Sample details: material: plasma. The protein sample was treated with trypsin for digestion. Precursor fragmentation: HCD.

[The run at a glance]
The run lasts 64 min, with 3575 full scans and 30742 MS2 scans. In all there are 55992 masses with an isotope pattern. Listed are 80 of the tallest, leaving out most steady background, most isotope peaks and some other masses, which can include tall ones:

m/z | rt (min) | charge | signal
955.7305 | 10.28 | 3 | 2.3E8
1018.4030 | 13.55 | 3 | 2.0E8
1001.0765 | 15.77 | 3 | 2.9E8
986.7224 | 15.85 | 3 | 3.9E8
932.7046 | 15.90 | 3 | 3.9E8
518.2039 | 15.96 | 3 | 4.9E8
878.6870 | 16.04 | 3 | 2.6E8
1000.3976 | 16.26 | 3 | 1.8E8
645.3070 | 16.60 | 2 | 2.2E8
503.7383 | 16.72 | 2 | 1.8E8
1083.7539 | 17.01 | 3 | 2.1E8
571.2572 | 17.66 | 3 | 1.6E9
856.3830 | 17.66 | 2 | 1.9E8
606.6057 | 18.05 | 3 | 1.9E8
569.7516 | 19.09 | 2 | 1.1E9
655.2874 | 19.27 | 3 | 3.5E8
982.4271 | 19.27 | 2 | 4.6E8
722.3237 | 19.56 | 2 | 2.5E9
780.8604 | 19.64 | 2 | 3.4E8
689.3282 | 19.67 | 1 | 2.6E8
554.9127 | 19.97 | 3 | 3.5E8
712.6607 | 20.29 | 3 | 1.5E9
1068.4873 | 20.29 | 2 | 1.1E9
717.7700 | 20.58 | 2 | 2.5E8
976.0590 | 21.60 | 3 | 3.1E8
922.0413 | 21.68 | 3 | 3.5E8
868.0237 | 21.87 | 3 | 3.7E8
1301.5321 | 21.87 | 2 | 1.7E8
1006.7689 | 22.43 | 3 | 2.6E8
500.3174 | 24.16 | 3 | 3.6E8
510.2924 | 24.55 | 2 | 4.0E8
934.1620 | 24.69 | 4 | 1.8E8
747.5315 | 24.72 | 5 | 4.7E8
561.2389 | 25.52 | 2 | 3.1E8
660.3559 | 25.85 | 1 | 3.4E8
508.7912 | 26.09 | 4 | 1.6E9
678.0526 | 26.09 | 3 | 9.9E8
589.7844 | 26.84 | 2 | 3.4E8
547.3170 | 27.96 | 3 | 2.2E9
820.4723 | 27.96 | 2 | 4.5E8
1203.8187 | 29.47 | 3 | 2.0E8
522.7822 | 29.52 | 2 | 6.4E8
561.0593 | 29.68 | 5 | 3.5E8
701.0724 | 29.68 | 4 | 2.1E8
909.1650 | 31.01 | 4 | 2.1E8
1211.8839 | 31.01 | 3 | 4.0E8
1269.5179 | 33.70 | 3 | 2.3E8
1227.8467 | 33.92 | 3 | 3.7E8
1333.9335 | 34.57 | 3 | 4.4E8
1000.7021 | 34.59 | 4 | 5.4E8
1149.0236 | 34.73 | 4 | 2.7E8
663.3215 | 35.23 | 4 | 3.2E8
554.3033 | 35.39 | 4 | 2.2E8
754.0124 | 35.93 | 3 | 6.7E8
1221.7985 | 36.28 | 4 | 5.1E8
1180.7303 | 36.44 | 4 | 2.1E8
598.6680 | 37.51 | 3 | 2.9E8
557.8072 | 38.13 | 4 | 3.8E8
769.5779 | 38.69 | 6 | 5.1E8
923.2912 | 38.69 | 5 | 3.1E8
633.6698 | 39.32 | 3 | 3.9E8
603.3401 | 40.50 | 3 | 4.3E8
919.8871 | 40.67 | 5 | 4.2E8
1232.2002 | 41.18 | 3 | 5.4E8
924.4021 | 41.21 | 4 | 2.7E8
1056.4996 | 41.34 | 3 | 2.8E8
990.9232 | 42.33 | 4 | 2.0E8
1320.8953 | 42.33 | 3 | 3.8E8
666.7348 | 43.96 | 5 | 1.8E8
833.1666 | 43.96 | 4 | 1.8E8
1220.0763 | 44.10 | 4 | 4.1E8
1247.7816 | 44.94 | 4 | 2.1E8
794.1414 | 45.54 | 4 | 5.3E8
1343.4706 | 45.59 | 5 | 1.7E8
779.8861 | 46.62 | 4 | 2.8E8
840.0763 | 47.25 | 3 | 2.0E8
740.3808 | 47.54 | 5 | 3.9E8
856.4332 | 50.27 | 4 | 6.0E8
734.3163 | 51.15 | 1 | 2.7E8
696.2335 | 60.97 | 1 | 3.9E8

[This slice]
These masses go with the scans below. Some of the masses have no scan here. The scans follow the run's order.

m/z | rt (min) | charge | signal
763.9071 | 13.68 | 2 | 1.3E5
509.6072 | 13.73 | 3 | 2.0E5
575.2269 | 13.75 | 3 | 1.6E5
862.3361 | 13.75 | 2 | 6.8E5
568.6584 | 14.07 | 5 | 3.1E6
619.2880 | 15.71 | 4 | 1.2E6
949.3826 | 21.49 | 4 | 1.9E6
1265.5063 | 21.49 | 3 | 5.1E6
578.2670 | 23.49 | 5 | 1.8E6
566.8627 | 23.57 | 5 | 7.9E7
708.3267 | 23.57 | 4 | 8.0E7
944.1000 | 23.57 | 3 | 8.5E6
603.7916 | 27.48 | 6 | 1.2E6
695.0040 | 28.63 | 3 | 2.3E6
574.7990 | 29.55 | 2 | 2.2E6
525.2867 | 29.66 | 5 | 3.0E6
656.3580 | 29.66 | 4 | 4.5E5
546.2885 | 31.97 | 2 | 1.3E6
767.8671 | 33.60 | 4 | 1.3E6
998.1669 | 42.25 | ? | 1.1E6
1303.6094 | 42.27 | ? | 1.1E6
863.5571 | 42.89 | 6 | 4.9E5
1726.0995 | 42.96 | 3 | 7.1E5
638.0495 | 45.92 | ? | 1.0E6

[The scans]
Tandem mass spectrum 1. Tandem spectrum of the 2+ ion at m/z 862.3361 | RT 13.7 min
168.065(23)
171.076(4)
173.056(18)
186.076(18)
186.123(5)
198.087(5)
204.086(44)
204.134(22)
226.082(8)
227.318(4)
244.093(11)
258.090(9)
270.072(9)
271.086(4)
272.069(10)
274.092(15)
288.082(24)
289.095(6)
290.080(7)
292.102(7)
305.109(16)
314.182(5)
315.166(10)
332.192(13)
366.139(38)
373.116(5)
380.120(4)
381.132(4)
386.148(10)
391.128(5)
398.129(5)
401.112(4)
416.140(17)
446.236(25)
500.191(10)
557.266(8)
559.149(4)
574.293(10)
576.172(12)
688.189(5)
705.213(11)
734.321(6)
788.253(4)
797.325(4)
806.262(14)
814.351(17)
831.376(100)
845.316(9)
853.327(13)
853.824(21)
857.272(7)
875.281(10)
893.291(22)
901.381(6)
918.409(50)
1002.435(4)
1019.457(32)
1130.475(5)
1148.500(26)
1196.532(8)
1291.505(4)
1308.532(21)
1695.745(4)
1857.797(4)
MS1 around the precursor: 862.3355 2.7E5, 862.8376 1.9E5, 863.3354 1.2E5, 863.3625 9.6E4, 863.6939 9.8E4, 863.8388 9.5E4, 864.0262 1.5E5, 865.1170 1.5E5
First choice: DGDQC[Carbamidomethyl]ETSPC[Carbamidomethyl]QNQGK
Confidence in the match: high
Runners-up: n/a
Assigned peaks:
- y(7), 831.376
- y(8), 918.409
- y(9), 1019.457
- y(10), 1148.500
- y(4), 446.236
- b(3), 288.082
- b(8), 893.291
- y(2), 204.134
- prec-NH3++, 853.824
- y(11), 1308.532
- b(2), 173.056
- b(4), 416.140
- y(7)-NH3, 814.351
- b(7), 806.262
- prec-H2O++, 853.327
- y(3), 332.192
- b(5), 576.172
- b(6), 705.213
- internal DQ, 244.093
- y(3)-NH3, 315.166
- internal C[Carbamidomethyl]E-H2O, 272.069
- b(8)-H2O, 875.281
- y(5), 574.293
- internal PC[Carbamidomethyl]Q, 386.148
- internal PC[Carbamidomethyl]QN, 500.191
- b(3)-H2O, 270.072
- internal PC[Carbamidomethyl], 258.090
- y(5)-NH3, 557.266
- internal C[Carbamidomethyl]E, 290.080
- y(6), 734.321
- y(8)-NH3, 901.381
- internal QC[Carbamidomethyl], 289.095
- internal C[Carbamidomethyl]ET, 391.128
- y(3)-H2O, 314.182
- y(2)-H2O, 186.123
- b(6)-NH3, 688.189
- internal C[Carbamidomethyl]ET-H2O, 373.116
- b(4)-H2O, 398.129
- b(5)-NH3, 559.149
- y(11)-NH3, 1291.505
- b(7)-H2O, 788.253
- y(9)-NH3, 1002.435

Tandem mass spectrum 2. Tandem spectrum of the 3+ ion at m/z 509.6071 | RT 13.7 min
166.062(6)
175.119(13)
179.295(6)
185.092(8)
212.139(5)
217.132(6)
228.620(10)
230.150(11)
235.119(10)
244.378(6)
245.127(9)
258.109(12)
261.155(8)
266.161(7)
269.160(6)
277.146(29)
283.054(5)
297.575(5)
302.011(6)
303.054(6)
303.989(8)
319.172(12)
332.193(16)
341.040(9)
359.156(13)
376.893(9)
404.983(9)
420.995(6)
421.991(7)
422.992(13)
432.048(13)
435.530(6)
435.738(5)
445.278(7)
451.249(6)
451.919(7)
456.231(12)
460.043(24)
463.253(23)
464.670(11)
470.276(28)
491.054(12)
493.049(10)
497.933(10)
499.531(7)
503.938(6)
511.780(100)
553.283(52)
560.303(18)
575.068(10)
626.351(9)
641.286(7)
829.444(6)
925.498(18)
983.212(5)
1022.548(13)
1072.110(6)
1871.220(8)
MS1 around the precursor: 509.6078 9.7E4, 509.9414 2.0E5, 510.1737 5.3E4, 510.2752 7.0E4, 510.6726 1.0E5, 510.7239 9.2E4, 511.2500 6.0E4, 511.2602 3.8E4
First choice: SSTTKPPFKPHGSR
Confidence in the match: high
Runners-up: n/a
Assigned peaks:
- y(9)++, 511.780
- y(5), 553.283
- y(5)++, 277.146
- internal KPPF, 470.276
- y(8)++, 463.253
- y(8), 925.498
- y(9), 1022.548
- b(4)-H2O, 359.156
- y(1), 175.119
- y(4), 456.231
- y(3), 319.172
- b(3)-H2O, 258.109
- internal TK, 230.150
- internal PH, 235.119
- y(4)++, 228.620
- y(2)-NH3, 245.127
- y(11)++, 626.351
- internal TK-H2O, 212.139

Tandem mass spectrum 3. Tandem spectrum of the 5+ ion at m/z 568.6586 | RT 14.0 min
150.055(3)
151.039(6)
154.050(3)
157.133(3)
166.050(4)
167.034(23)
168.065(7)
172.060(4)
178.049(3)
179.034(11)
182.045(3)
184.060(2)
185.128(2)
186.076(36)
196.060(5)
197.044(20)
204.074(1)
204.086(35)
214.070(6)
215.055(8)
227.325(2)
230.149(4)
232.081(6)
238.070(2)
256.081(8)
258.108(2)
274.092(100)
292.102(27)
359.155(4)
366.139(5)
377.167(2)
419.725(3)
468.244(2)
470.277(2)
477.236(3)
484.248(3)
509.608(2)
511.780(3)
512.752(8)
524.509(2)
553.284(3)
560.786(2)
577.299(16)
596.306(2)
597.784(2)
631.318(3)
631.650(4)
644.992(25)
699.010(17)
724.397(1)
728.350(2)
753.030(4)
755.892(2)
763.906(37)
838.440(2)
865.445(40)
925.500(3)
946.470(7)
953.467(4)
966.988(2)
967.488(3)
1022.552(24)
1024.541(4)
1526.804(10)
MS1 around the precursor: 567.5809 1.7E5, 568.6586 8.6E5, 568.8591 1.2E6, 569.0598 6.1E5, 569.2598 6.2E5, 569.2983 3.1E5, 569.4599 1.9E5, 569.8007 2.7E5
First choice: no confident match

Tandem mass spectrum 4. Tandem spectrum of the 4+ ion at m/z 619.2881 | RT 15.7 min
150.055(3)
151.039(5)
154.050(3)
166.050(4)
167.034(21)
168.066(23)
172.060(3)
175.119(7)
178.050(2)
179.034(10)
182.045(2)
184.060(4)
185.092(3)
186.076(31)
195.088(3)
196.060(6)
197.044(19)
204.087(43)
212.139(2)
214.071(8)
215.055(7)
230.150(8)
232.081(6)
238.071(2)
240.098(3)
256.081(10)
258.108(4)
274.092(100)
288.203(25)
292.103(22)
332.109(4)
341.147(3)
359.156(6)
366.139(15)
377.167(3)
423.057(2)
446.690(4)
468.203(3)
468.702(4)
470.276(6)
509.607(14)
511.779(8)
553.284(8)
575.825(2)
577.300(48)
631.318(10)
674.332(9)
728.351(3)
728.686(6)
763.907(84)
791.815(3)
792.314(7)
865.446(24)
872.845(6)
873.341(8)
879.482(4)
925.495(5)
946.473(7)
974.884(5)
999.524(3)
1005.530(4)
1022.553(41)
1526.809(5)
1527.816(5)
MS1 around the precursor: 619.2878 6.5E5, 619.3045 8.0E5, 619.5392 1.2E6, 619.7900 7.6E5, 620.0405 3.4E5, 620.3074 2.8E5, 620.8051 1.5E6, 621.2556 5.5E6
First choice: none found

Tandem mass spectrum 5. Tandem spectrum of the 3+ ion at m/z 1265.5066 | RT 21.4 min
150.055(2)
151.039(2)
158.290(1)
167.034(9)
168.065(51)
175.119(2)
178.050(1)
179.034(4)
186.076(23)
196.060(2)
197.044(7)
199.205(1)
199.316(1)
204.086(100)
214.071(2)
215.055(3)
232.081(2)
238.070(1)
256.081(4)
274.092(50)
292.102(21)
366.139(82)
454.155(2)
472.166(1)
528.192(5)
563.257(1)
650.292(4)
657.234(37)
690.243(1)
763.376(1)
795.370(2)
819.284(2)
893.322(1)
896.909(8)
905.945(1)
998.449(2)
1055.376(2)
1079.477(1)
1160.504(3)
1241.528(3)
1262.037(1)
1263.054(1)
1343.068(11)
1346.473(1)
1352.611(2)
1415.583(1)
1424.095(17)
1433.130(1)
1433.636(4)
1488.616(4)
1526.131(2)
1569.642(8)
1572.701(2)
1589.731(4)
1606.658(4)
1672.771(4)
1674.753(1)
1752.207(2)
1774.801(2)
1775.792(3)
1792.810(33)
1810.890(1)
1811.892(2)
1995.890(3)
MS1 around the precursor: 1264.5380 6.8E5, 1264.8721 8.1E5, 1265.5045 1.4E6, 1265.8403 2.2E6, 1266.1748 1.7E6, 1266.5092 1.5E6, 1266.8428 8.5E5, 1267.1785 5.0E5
First choice: LQNNENN[Glycan:HexNAc4Hex5NeuAc2]ISC[Carbamidomethyl]VER
Confidence in the match: fairly high
Runners-up: n/a
Assigned peaks:
- HexNAc, 204.086
- HexHexNAc, 366.139
- HexNAc-2H2O, 168.065
- NeuAc-H2O, 274.092
- HexHexNAcNeuAc, 657.234
- Y1, 1792.810
- HexNAc-H2O, 186.076
- NeuAc, 292.102
- Y1++, 896.909
- Hex2HexNAc, 528.192
- Y0, 1589.731
- y(5), 650.292
- Y4++, 1160.504
- Y2, 1995.890
- Y5++, 1241.528
- Y0++, 795.370
- y(1), 175.119
- Y2++, 998.449
- Y3++, 1079.477
- y(6), 763.376
- y(4), 563.257

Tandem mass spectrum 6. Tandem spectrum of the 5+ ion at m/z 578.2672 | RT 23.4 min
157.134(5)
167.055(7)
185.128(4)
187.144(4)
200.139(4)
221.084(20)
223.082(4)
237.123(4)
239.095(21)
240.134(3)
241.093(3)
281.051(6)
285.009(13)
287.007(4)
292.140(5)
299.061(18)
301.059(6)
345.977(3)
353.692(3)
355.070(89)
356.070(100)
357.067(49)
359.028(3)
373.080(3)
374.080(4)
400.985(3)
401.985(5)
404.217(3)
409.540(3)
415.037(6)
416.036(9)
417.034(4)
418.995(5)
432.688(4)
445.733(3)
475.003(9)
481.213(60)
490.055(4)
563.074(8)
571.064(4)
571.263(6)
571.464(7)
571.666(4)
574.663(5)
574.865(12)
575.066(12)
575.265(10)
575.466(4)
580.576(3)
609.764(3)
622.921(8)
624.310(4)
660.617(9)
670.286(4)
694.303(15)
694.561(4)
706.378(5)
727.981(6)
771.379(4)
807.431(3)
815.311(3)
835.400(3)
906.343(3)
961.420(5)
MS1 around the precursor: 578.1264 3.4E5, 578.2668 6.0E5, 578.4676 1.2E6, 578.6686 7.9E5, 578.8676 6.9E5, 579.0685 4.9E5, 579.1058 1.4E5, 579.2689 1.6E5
First choice: LAKTYETTLEKC[Carbamidomethyl]C[Carbamidomethyl]AAADPH[Carbamidomethyl]EC[Carbamidomethyl]YAK
Confidence in the match: low
Runners-up: n/a
Assigned peaks:
- y(7)++, 481.213
- y(17)+++, 694.303
- prec-NH3^5 isotope, 575.066
- prec-NH3^5, 574.865
- prec-NH3^5 2nd isotope, 575.265
- y(16)+++, 660.617
- y(15)+++, 622.921
- y(18)+++, 727.981
- prec-H2O^5, 574.663
- b(6), 706.378
- y(7), 961.420
- a(2), 157.134
- y(2)-H2O, 200.139
- b(2), 185.128
- prec-NH3^5 3rd isotope, 575.466
- y(6)++, 432.688
- y(5), 670.286
- b(7), 807.431
- b(7)++, 404.217
- b(8)-H2O++, 445.733
- y(10)++, 609.764
- internal PH[Carbamidomethyl]EC[Carbamidomethyl]YA, 815.311
- b(6)++, 353.692
- b(14)++, 835.400

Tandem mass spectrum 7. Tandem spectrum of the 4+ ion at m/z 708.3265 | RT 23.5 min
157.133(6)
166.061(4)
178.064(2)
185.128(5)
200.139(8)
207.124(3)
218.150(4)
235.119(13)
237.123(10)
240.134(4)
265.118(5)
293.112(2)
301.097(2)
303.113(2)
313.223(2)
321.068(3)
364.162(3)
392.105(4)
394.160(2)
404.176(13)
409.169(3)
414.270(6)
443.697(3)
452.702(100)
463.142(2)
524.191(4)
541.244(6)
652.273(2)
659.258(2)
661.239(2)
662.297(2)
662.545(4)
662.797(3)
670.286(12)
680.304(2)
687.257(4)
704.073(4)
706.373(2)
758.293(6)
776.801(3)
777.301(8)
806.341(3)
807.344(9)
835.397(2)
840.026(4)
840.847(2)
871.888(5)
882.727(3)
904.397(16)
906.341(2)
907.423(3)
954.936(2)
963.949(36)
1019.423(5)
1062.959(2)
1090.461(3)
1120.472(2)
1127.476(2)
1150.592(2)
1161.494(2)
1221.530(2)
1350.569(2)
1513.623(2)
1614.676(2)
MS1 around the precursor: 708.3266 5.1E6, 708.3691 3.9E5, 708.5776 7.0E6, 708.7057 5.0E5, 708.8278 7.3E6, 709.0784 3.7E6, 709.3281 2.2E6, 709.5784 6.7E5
First choice: LAKTYETTLEKC[Carbamidomethyl]C[Carbamidomethyl]AAADPHEC[Carbamidomethyl]YAK
Confidence in the match: high
Runners-up: n/a
Assigned peaks:
- y(7)++, 452.702
- b(17)++, 963.949
- y(7), 904.397
- internal PH, 235.119
- y(6)++, 404.176
- y(5), 670.286
- internal TY-CO, 237.123
- y(6), 807.344
- y(2)-H2O, 200.139
- b(4), 414.270
- y(4), 541.244
- a(2), 157.133
- internal PHEC[Carbamidomethyl]YA, 758.293
- b(2), 185.128
- y(8), 1019.423
- internal TY, 265.118
- internal PHEC[Carbamidomethyl], 524.191
- internal C[Carbamidomethyl]C[Carbamidomethyl]A, 392.105
- y(21)+++, 840.026
- prec-NH3++++, 704.073
- y(2), 218.150
- y(22)++++ isotope, 662.545
- internal PHEC[Carbamidomethyl]Y, 687.257
- y(7)-H2O++, 443.697
- y(9), 1090.461
- y(20)+++, 806.341
- internal PH-CO, 207.124
- y(22)+++, 882.727
- y(22)++++ 2nd isotope, 662.797
- y(13)++, 776.801
- internal C[Carbamidomethyl]C[Carbamidomethyl], 321.068
- y(9)+++, 364.162
- y(22)++++, 662.297
- b(3), 313.223
- internal TYE, 394.160
- y(18)++, 1062.959
- internal C[Carbamidomethyl]C[Carbamidomethyl]AA, 463.142
- y(14)++, 840.847
- y(10), 1161.494
- internal YE, 293.112
- b(6), 706.373
- internal C[Carbamidomethyl]AA, 303.113
- y(19)++, 1127.476
- b(14)++, 835.397
- b(17)-H2O++, 954.936
- y(5)-H2O, 652.273
- b(10), 1150.592

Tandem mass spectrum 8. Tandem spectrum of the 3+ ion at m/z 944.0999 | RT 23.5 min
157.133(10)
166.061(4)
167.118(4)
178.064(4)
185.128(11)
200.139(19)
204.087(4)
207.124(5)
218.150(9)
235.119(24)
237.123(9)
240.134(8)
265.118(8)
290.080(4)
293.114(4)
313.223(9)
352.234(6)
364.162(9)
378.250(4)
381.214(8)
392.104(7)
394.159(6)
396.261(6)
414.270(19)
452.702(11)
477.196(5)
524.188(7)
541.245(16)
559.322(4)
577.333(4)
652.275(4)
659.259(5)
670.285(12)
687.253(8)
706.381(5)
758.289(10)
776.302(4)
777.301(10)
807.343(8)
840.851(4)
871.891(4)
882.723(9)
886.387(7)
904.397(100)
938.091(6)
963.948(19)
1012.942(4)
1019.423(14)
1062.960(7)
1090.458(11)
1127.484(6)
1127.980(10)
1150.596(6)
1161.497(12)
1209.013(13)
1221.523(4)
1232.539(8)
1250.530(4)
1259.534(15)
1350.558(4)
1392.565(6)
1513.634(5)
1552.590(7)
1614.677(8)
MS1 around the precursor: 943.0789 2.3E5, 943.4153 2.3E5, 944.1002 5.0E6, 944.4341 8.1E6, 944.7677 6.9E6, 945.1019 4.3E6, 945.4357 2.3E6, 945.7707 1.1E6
The same neutral mass as scan 7, at another charge and at about the same time. Shared peaks include scan 7's y(7)++, y(8), y(9), y(10), y(14)++, y(18)++, y(19)++ and y(22)+++.
First choice: LAKTYETTLEKC[Carbamidomethyl]C[Carbamidomethyl]AAADPHEC[Carbamidomethyl]YAK
Confidence in the match: high
Runners-up: n/a
Assigned peaks:
- y(7), 904.397
- internal PH, 235.119
- y(2)-H2O, 200.139
- b(17)++, 963.948
- b(4), 414.270
- y(4), 541.245
- y(21)++, 1259.534
- y(8), 1019.423
- y(20)++, 1209.013
- y(10), 1161.497
- y(5), 670.285
- y(7)++, 452.702
- b(2), 185.128
- y(9), 1090.458
- a(2), 157.133
- internal PHEC[Carbamidomethyl]YA, 758.289
- y(19)++ isotope, 1127.980
- y(2), 218.150
- b(3), 313.223
- y(22)+++, 882.723
- internal TY-CO, 237.123
- internal PHE, 364.162
- y(6), 807.343
- internal PHEC[Carbamidomethyl]Y, 687.253
- y(3), 381.214
- y(11), 1232.539
- internal TY, 265.118
- internal PHEC[Carbamidomethyl], 524.188
- internal C[Carbamidomethyl]C[Carbamidomethyl]A, 392.104
- y(13), 1552.590
- y(18)++, 1062.960
- y(7)-H2O, 886.387
- y(19)++, 1127.484
- y(12), 1392.565
- b(4)-H2O, 396.261
- prec-H2O+++, 938.091
- b(10), 1150.596
- internal TYE, 394.159
- b(6), 706.381
- internal PH-CO, 207.124
- b(5), 577.333
- internal YE, 293.114
- b(5)-H2O, 559.322
- internal EC[Carbamidomethyl], 290.080
- y(14)++, 840.851
- y(21)-H2O++, 1250.530
- b(2)-H2O, 167.118
- y(5)-H2O, 652.275

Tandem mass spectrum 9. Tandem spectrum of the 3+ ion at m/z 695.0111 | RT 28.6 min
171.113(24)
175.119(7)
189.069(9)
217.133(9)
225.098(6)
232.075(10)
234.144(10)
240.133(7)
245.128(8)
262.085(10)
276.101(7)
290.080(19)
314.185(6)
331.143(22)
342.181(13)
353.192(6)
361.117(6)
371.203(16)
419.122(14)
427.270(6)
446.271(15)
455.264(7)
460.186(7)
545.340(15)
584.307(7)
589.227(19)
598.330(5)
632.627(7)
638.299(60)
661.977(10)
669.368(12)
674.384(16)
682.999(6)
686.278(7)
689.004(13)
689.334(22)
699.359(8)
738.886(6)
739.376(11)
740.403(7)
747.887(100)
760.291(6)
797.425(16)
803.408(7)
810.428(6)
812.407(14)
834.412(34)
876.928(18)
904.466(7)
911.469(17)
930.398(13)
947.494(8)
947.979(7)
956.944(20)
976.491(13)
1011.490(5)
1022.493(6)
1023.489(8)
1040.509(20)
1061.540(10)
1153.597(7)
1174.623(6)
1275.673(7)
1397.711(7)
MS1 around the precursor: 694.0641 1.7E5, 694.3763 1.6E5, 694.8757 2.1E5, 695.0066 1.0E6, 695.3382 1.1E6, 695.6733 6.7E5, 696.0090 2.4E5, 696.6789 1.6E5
First choice: MGSSTSEKTLNIC[Carbamidomethyl]EVGTIR
Confidence in the match: high
Runners-up: n/a
Assigned peaks:
- y(7), 834.412
- prec-NH3+++, 689.334
- y(6), 674.384
- y(5), 545.340
- y(4), 446.271
- y(18)++, 976.491
- prec-H2O+++, 689.004
- y(9), 1061.540
- b(2), 189.069
- y(8), 947.494
- y(16)++, 904.466
- y(17)++, 947.979
- y(11), 1275.673
- b(3), 276.101
- y(1), 175.119
- y(10), 1174.623
- y(14)++, 810.428
Looks chimeric with: VAC[Carbamidomethyl]EEPPFIENGAANLHSK (3+), giving b(2) 171.113, y(2) 234.144, b(3) 331.143, y(3) 371.203, b(4) 460.186, b(5) 589.227, y(5) 598.330, y(6) 669.368, b(6) 686.278, y(7) 740.403, y(8) 797.425, y(9) 911.469, b(8) 930.398, y(10) 1040.509, y(11) 1153.597, y(13) 1397.711

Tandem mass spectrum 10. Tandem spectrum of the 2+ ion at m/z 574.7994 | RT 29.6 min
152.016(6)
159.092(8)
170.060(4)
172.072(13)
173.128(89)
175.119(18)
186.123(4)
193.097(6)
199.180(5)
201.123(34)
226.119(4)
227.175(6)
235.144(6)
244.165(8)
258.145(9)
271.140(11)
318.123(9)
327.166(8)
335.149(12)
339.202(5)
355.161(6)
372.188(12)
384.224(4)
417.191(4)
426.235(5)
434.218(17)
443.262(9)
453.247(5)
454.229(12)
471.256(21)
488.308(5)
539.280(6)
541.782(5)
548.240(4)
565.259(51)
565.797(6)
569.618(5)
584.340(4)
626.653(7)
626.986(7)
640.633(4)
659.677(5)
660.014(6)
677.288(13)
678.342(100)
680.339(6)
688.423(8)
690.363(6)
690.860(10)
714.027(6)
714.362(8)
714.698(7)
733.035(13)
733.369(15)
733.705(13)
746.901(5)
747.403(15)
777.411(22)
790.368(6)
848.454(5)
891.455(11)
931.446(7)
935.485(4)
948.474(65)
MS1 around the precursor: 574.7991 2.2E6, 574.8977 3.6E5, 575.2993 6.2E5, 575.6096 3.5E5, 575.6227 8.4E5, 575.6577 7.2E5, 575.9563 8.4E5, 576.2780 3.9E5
First choice: SLGNVIMVC[Carbamidomethyl]R
Confidence in the match: high
Runners-up: n/a
Assigned peaks:
- y(5), 678.342
- a(2), 173.128
- y(8), 948.474
- y(4), 565.259
- b(2), 201.123
- y(6), 777.411
- b(5), 471.256
- y(1), 175.119
- y(3), 434.218
- internal GN, 172.072
- b(4), 372.188
- y(2), 335.149
- b(5)-NH3, 454.229
- y(7), 891.455
- internal GNV, 271.140
- y(2)-NH3, 318.123
- a(5), 443.262
- b(3), 258.145
- y(8)-NH3, 931.446
- b(4)-NH3, 355.161
- prec-H2O++, 565.797
- b(5)-H2O, 453.247
- y(3)-NH3, 417.191
- internal LGNV, 384.224
- b(6), 584.340

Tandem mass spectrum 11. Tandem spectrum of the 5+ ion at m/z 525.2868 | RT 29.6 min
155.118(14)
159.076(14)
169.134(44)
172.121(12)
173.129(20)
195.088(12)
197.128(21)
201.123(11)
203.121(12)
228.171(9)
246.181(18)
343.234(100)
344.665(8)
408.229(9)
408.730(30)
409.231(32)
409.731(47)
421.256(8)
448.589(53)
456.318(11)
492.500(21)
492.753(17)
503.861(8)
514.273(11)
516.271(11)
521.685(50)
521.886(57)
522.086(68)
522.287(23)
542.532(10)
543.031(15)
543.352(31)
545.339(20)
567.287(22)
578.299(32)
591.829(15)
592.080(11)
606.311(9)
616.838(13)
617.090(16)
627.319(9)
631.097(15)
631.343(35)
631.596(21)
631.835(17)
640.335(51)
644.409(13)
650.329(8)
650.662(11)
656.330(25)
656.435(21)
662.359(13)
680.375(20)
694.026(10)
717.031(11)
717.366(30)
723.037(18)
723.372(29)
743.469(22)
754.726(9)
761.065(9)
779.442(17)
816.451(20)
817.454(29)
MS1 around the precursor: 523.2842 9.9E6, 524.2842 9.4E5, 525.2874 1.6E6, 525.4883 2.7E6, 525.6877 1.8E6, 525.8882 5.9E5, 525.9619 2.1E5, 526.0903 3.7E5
First choice: TGTHGLLVKQEDMKGHFSISIPVK
Confidence in the match: high
Runners-up: n/a
Assigned peaks:
- y(3), 343.234
- prec-NH3^5 isotope, 522.086
- prec-NH3^5, 521.886
- y(12)+++, 448.589
- b(12)++, 640.335
- prec-H2O^5, 521.685
- internal PV-CO, 169.134
- b(16)+++, 578.299
- y(5), 543.352
- b(20)+++ isotope, 723.372
- b(18)+++, 656.330
- prec-NH3^5 2nd isotope, 522.287
- y(7), 743.469
- b(6), 567.287
- y(6), 656.435
- internal PV, 197.128
- internal SI-CO, 173.129
- b(7), 680.375
- b(20)+++, 723.037
- y(2), 246.181
- b(8), 779.442
- b(2), 159.076
- b(7)-H2O, 662.359
- y(3)++, 172.121
- internal HG, 195.088
- y(4), 456.318
- internal SI, 201.123
- b(19)+++, 694.026
- y(2)-H2O, 228.171
- b(17)+++, 627.319
- internal HGLL, 421.256

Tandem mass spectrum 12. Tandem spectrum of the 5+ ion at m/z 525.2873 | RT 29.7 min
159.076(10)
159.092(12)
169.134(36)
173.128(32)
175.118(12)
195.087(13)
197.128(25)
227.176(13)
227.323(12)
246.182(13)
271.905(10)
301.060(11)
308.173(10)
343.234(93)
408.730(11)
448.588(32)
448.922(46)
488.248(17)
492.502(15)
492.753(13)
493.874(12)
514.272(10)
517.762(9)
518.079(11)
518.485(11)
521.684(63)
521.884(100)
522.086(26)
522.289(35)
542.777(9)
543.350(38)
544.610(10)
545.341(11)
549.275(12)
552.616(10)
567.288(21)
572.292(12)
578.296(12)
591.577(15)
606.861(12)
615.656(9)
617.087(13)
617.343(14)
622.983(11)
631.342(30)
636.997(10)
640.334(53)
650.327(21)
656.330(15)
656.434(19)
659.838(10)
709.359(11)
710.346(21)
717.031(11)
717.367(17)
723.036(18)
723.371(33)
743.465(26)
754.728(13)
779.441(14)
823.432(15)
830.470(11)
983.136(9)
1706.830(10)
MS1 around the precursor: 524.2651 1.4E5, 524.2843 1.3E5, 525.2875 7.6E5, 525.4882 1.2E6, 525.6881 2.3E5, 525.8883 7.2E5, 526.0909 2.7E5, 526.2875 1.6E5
The same precursor as scan 11 and at about the same time. Shared peaks include scan 11's b(18)+++, b(20)+++, y(2), y(3), y(5), y(6), y(7) and y(12)+++.
First choice: TGTHGLLVKQEDMKGHFSISIPVK
Confidence in the match: high
Runners-up: n/a
Assigned peaks:
- prec-NH3^5, 521.884
- y(3), 343.234
- prec-H2O^5, 521.684
- b(12)++, 640.334
- y(12)+++ isotope, 448.922
- y(5), 543.350
- internal PV-CO, 169.134
- prec-NH3^5 2nd isotope, 522.289
- b(20)+++ isotope, 723.371
- y(12)+++, 448.588
- prec-NH3^5 isotope, 522.086
- y(7), 743.465
- internal PV, 197.128
- b(6), 567.288
- y(6), 656.434
- b(20)+++, 723.036
- b(18)+++, 656.330
- b(8), 779.441
- y(2), 246.182
- internal LL, 227.176
- internal HG, 195.087
- b(16)+++, 578.296
- y(11)++, 606.861
- b(6)-H2O, 549.275
- b(2), 159.076
- internal HGL, 308.173

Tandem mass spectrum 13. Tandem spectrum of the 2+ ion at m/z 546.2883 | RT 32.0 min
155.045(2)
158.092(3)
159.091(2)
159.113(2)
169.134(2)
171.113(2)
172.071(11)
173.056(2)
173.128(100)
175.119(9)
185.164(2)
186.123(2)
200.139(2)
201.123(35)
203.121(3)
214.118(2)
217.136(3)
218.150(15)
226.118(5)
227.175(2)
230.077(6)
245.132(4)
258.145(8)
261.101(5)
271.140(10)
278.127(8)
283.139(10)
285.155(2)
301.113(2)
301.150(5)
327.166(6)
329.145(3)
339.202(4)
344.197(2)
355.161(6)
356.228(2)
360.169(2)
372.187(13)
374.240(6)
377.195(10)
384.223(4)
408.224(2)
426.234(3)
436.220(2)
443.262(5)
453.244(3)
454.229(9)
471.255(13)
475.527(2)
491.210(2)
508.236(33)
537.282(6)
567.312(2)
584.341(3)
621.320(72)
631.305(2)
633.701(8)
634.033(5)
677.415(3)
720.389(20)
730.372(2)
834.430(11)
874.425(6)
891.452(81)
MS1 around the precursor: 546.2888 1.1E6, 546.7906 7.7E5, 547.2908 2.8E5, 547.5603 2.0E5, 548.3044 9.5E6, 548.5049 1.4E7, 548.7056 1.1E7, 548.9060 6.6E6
Relative to scan 10, this peptide measures about 57.02 Da lighter. The peaks in common include scan 10's b(2), b(3), b(4), b(5), b(6) and y(1). Moved by the same mass: scan 10's y(2) to 278.127, y(3) to 377.195, y(4) to 508.236, y(5) to 621.320, y(6) to 720.389.
First choice: SLGNVIMVCR
Confidence in the match: high
Runners-up: n/a
Assigned peaks:
- a(2), 173.128
- y(8), 891.452
- y(5), 621.320
- b(2), 201.123
- y(4), 508.236
- y(6), 720.389
- b(4), 372.187
- b(5), 471.255
- y(7), 834.430
- internal GN, 172.071
- internal GNV, 271.140
- y(3), 377.195
- y(1), 175.119
- b(5)-NH3, 454.229
- b(3), 258.145
- y(2), 278.127
- b(4)-NH3, 355.161
- prec-H2O++, 537.282
- y(8)-NH3, 874.425
- y(2)-NH3, 261.101
- a(5), 443.262
- internal LGNV, 384.223
- internal IM, 245.132
- internal IM-CO, 217.136
- b(5)-H2O, 453.244
- y(1)-NH3, 158.092
- b(6), 584.341
- y(4)-NH3, 491.210
- y(3)-NH3, 360.169
- internal LGN, 285.155
- internal VIM, 344.197
- b(6)-NH3, 567.312
- internal NV, 214.118
- internal NV-CO, 186.123
- internal LG, 171.113

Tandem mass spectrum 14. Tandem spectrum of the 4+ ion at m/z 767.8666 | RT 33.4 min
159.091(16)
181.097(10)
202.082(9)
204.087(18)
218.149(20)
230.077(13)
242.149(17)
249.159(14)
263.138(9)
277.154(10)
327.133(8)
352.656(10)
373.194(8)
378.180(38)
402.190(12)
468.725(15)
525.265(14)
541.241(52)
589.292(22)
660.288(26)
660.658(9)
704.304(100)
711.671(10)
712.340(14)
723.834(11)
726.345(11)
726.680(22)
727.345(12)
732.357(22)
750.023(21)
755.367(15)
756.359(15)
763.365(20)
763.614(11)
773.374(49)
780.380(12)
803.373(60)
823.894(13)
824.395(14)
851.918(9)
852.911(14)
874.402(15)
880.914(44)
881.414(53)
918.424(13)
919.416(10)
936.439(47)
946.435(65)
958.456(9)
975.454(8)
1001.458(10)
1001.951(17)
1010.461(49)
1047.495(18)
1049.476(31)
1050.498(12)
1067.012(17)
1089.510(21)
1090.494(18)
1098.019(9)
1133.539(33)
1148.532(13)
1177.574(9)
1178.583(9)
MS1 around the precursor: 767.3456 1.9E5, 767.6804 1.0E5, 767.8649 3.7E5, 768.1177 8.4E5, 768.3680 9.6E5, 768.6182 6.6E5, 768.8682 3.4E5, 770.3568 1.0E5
First choice: DNSKNTLYLQMNSLRAEDTAVYYC[Carbamidomethyl]AK
Confidence in the match: high
Runners-up: n/a
Assigned peaks:
- y(5), 704.304
- y(16)++, 946.435
- y(6), 803.373
- y(15)++ isotope, 881.414
- y(4), 541.241
- b(7), 773.374
- y(17)++, 1010.461
- b(8), 936.439
- y(15)++, 880.914
- y(3), 378.180
- b(20)++, 1133.539
- b(6), 660.288
- b(10)++, 589.292
- b(19)+++, 732.357
- b(19)-NH3++, 1089.510
- prec-H2O++++, 763.365
- y(2), 218.149
- y(9), 1090.494
- b(18)++, 1047.495
- y(17)-NH3++, 1001.951
- internal LQ, 242.149
- y(18)++, 1067.012
- b(8)++, 468.725
- y(7), 874.402
- y(14)++ isotope, 824.395
- b(9)++, 525.265
- internal LY-CO, 249.159
- b(8)-H2O, 918.424
- b(2), 230.077
- y(19)++, 1148.532
- y(14)++, 823.894
- y(6)++, 402.190
- y(13)++, 780.380
- y(12)++, 723.834
- prec-NH3++++, 763.614
- b(8)-NH3, 919.416
- y(17)-H2O++, 1001.458
- y(18)+++, 711.671
- y(5)++, 352.656
- internal LY, 277.154
- b(10) isotope, 1178.583
- b(19)++, 1098.019
- b(10), 1177.574
- internal VY, 263.138
- a(2), 202.082
- y(8), 975.454
- internal YY, 327.133

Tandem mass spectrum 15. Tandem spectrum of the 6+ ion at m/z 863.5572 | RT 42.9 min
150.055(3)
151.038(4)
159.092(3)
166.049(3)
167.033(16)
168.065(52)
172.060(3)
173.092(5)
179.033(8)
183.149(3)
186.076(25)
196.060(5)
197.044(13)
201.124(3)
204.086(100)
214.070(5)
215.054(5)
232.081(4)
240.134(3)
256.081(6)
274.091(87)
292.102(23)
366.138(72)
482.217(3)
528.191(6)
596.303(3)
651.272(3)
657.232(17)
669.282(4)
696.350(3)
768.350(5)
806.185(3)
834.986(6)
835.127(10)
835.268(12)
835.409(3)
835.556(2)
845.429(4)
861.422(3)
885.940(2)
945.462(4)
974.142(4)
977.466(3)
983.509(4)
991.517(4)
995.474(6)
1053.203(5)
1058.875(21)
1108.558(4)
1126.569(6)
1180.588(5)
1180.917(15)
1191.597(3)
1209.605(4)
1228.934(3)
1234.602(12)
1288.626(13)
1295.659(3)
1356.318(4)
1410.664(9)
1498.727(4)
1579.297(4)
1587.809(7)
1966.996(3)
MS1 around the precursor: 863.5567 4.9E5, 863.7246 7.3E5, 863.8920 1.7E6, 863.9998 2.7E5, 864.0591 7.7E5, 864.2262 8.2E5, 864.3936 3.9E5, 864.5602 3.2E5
First choice: ESVTDHVNLITPLEKPLQN[Glycan:HexNAc4Hex5NeuAc2]FTLC[Carbamidomethyl]FR
Confidence in the match: fairly high
Runners-up: n/a
Assigned peaks:
- HexNAc, 204.086
- NeuAc-H2O, 274.091
- HexHexNAc, 366.138
- HexNAc-2H2O, 168.065
- HexNAc-H2O, 186.076
- NeuAc, 292.102
- Y1+++, 1058.875
- HexHexNAcNeuAc, 657.232
- Y5+++, 1288.626
- Y4+++, 1234.602
- Y1++, 1587.809
- Y2+++, 1126.569
- Hex2HexNAc, 528.191
- b(9), 995.474
- y(9)-H2O, 1180.588
- b(7), 768.350
- b(10), 1108.558
- b(11), 1209.605
- b(6), 669.282
- b(9)-H2O, 977.466
- y(10), 1295.659
- y(3), 482.217
- internal VT, 201.124
- b(11)-H2O++, 596.303
- b(11)-H2O, 1191.597
- b(6)-H2O, 651.272
- y(5), 696.350

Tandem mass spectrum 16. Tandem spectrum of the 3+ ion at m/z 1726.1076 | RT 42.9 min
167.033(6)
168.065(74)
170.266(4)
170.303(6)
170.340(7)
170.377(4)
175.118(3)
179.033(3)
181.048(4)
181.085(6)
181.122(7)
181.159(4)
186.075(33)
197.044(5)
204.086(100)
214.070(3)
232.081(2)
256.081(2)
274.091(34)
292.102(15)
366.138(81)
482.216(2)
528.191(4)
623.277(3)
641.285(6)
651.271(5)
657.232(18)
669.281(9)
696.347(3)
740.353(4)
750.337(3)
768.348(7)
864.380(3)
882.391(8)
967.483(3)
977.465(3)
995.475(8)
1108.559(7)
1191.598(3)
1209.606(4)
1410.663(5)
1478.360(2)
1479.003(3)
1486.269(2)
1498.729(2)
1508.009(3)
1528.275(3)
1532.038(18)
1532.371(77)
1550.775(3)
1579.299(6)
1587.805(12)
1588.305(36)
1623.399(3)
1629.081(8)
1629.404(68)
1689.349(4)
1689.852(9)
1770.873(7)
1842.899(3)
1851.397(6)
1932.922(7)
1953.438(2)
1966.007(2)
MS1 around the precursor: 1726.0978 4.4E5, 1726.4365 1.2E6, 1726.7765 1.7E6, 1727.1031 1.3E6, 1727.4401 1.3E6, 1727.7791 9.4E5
First choice: ESVTDHVNLITPLEKPLQN[Glycan:HexNAc4Hex5NeuAc2]FTLC[Carbamidomethyl]FR
Confidence in the match: fairly high
Runners-up: n/a
Assigned peaks:
- HexNAc, 204.086
- HexHexNAc, 366.138
- HexNAc-2H2O, 168.065
- Y1++ isotope, 1588.305
- NeuAc-H2O, 274.091
- HexNAc-H2O, 186.075
- HexHexNAcNeuAc, 657.232
- NeuAc, 292.102
- Y1++, 1587.805
- b(6), 669.281
- Y2++ isotope, 1689.852
- b(9), 995.475
- b(8), 882.391
- b(7), 768.348
- b(10), 1108.559
- Y4++, 1851.397
- a(6), 641.285
- b(6)-H2O, 651.271
- Hex2HexNAc, 528.191
- Y2++, 1689.349
- b(11), 1209.606
- a(7), 740.353
- b(7)-H2O, 750.337
- y(1), 175.118
- b(8)-H2O, 864.380
- b(11)-H2O, 1191.598
- b(9)-H2O, 977.465
- y(5), 696.347
- a(9), 967.483
- Y0++, 1486.269
- y(3), 482.216

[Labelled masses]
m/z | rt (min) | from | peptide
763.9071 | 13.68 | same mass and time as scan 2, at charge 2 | SSTTKPPFKPHGSR
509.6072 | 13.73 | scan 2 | SSTTKPPFKPHGSR
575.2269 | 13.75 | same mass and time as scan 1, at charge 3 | DGDQC[Carbamidomethyl]ETSPC[Carbamidomethyl]QNQGK
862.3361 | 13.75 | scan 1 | DGDQC[Carbamidomethyl]ETSPC[Carbamidomethyl]QNQGK
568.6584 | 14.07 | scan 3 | not assigned
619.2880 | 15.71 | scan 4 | not assigned
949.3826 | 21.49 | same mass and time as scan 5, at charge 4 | LQNNENN[Glycan:HexNAc4Hex5NeuAc2]ISC[Carbamidomethyl]VER
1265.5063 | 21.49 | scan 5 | LQNNENN[Glycan:HexNAc4Hex5NeuAc2]ISC[Carbamidomethyl]VER
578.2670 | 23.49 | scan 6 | LAKTYETTLEKC[Carbamidomethyl]C[Carbamidomethyl]AAADPH[Carbamidomethyl]EC[Carbamidomethyl]YAK (only a guess)
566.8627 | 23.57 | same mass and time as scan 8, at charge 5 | LAKTYETTLEKC[Carbamidomethyl]C[Carbamidomethyl]AAADPHEC[Carbamidomethyl]YAK
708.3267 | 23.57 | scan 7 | LAKTYETTLEKC[Carbamidomethyl]C[Carbamidomethyl]AAADPHEC[Carbamidomethyl]YAK
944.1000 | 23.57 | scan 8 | LAKTYETTLEKC[Carbamidomethyl]C[Carbamidomethyl]AAADPHEC[Carbamidomethyl]YAK
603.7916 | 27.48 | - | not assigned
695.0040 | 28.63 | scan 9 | MGSSTSEKTLNIC[Carbamidomethyl]EVGTIR
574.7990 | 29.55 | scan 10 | SLGNVIMVC[Carbamidomethyl]R
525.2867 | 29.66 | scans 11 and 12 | TGTHGLLVKQEDMKGHFSISIPVK
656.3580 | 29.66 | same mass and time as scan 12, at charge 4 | TGTHGLLVKQEDMKGHFSISIPVK
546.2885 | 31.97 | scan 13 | SLGNVIMVCR
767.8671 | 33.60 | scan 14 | DNSKNTLYLQMNSLRAEDTAVYYC[Carbamidomethyl]AK
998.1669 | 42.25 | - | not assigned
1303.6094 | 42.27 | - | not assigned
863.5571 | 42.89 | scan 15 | ESVTDHVNLITPLEKPLQN[Glycan:HexNAc4Hex5NeuAc2]FTLC[Carbamidomethyl]FR
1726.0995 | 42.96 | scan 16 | ESVTDHVNLITPLEKPLQN[Glycan:HexNAc4Hex5NeuAc2]FTLC[Carbamidomethyl]FR
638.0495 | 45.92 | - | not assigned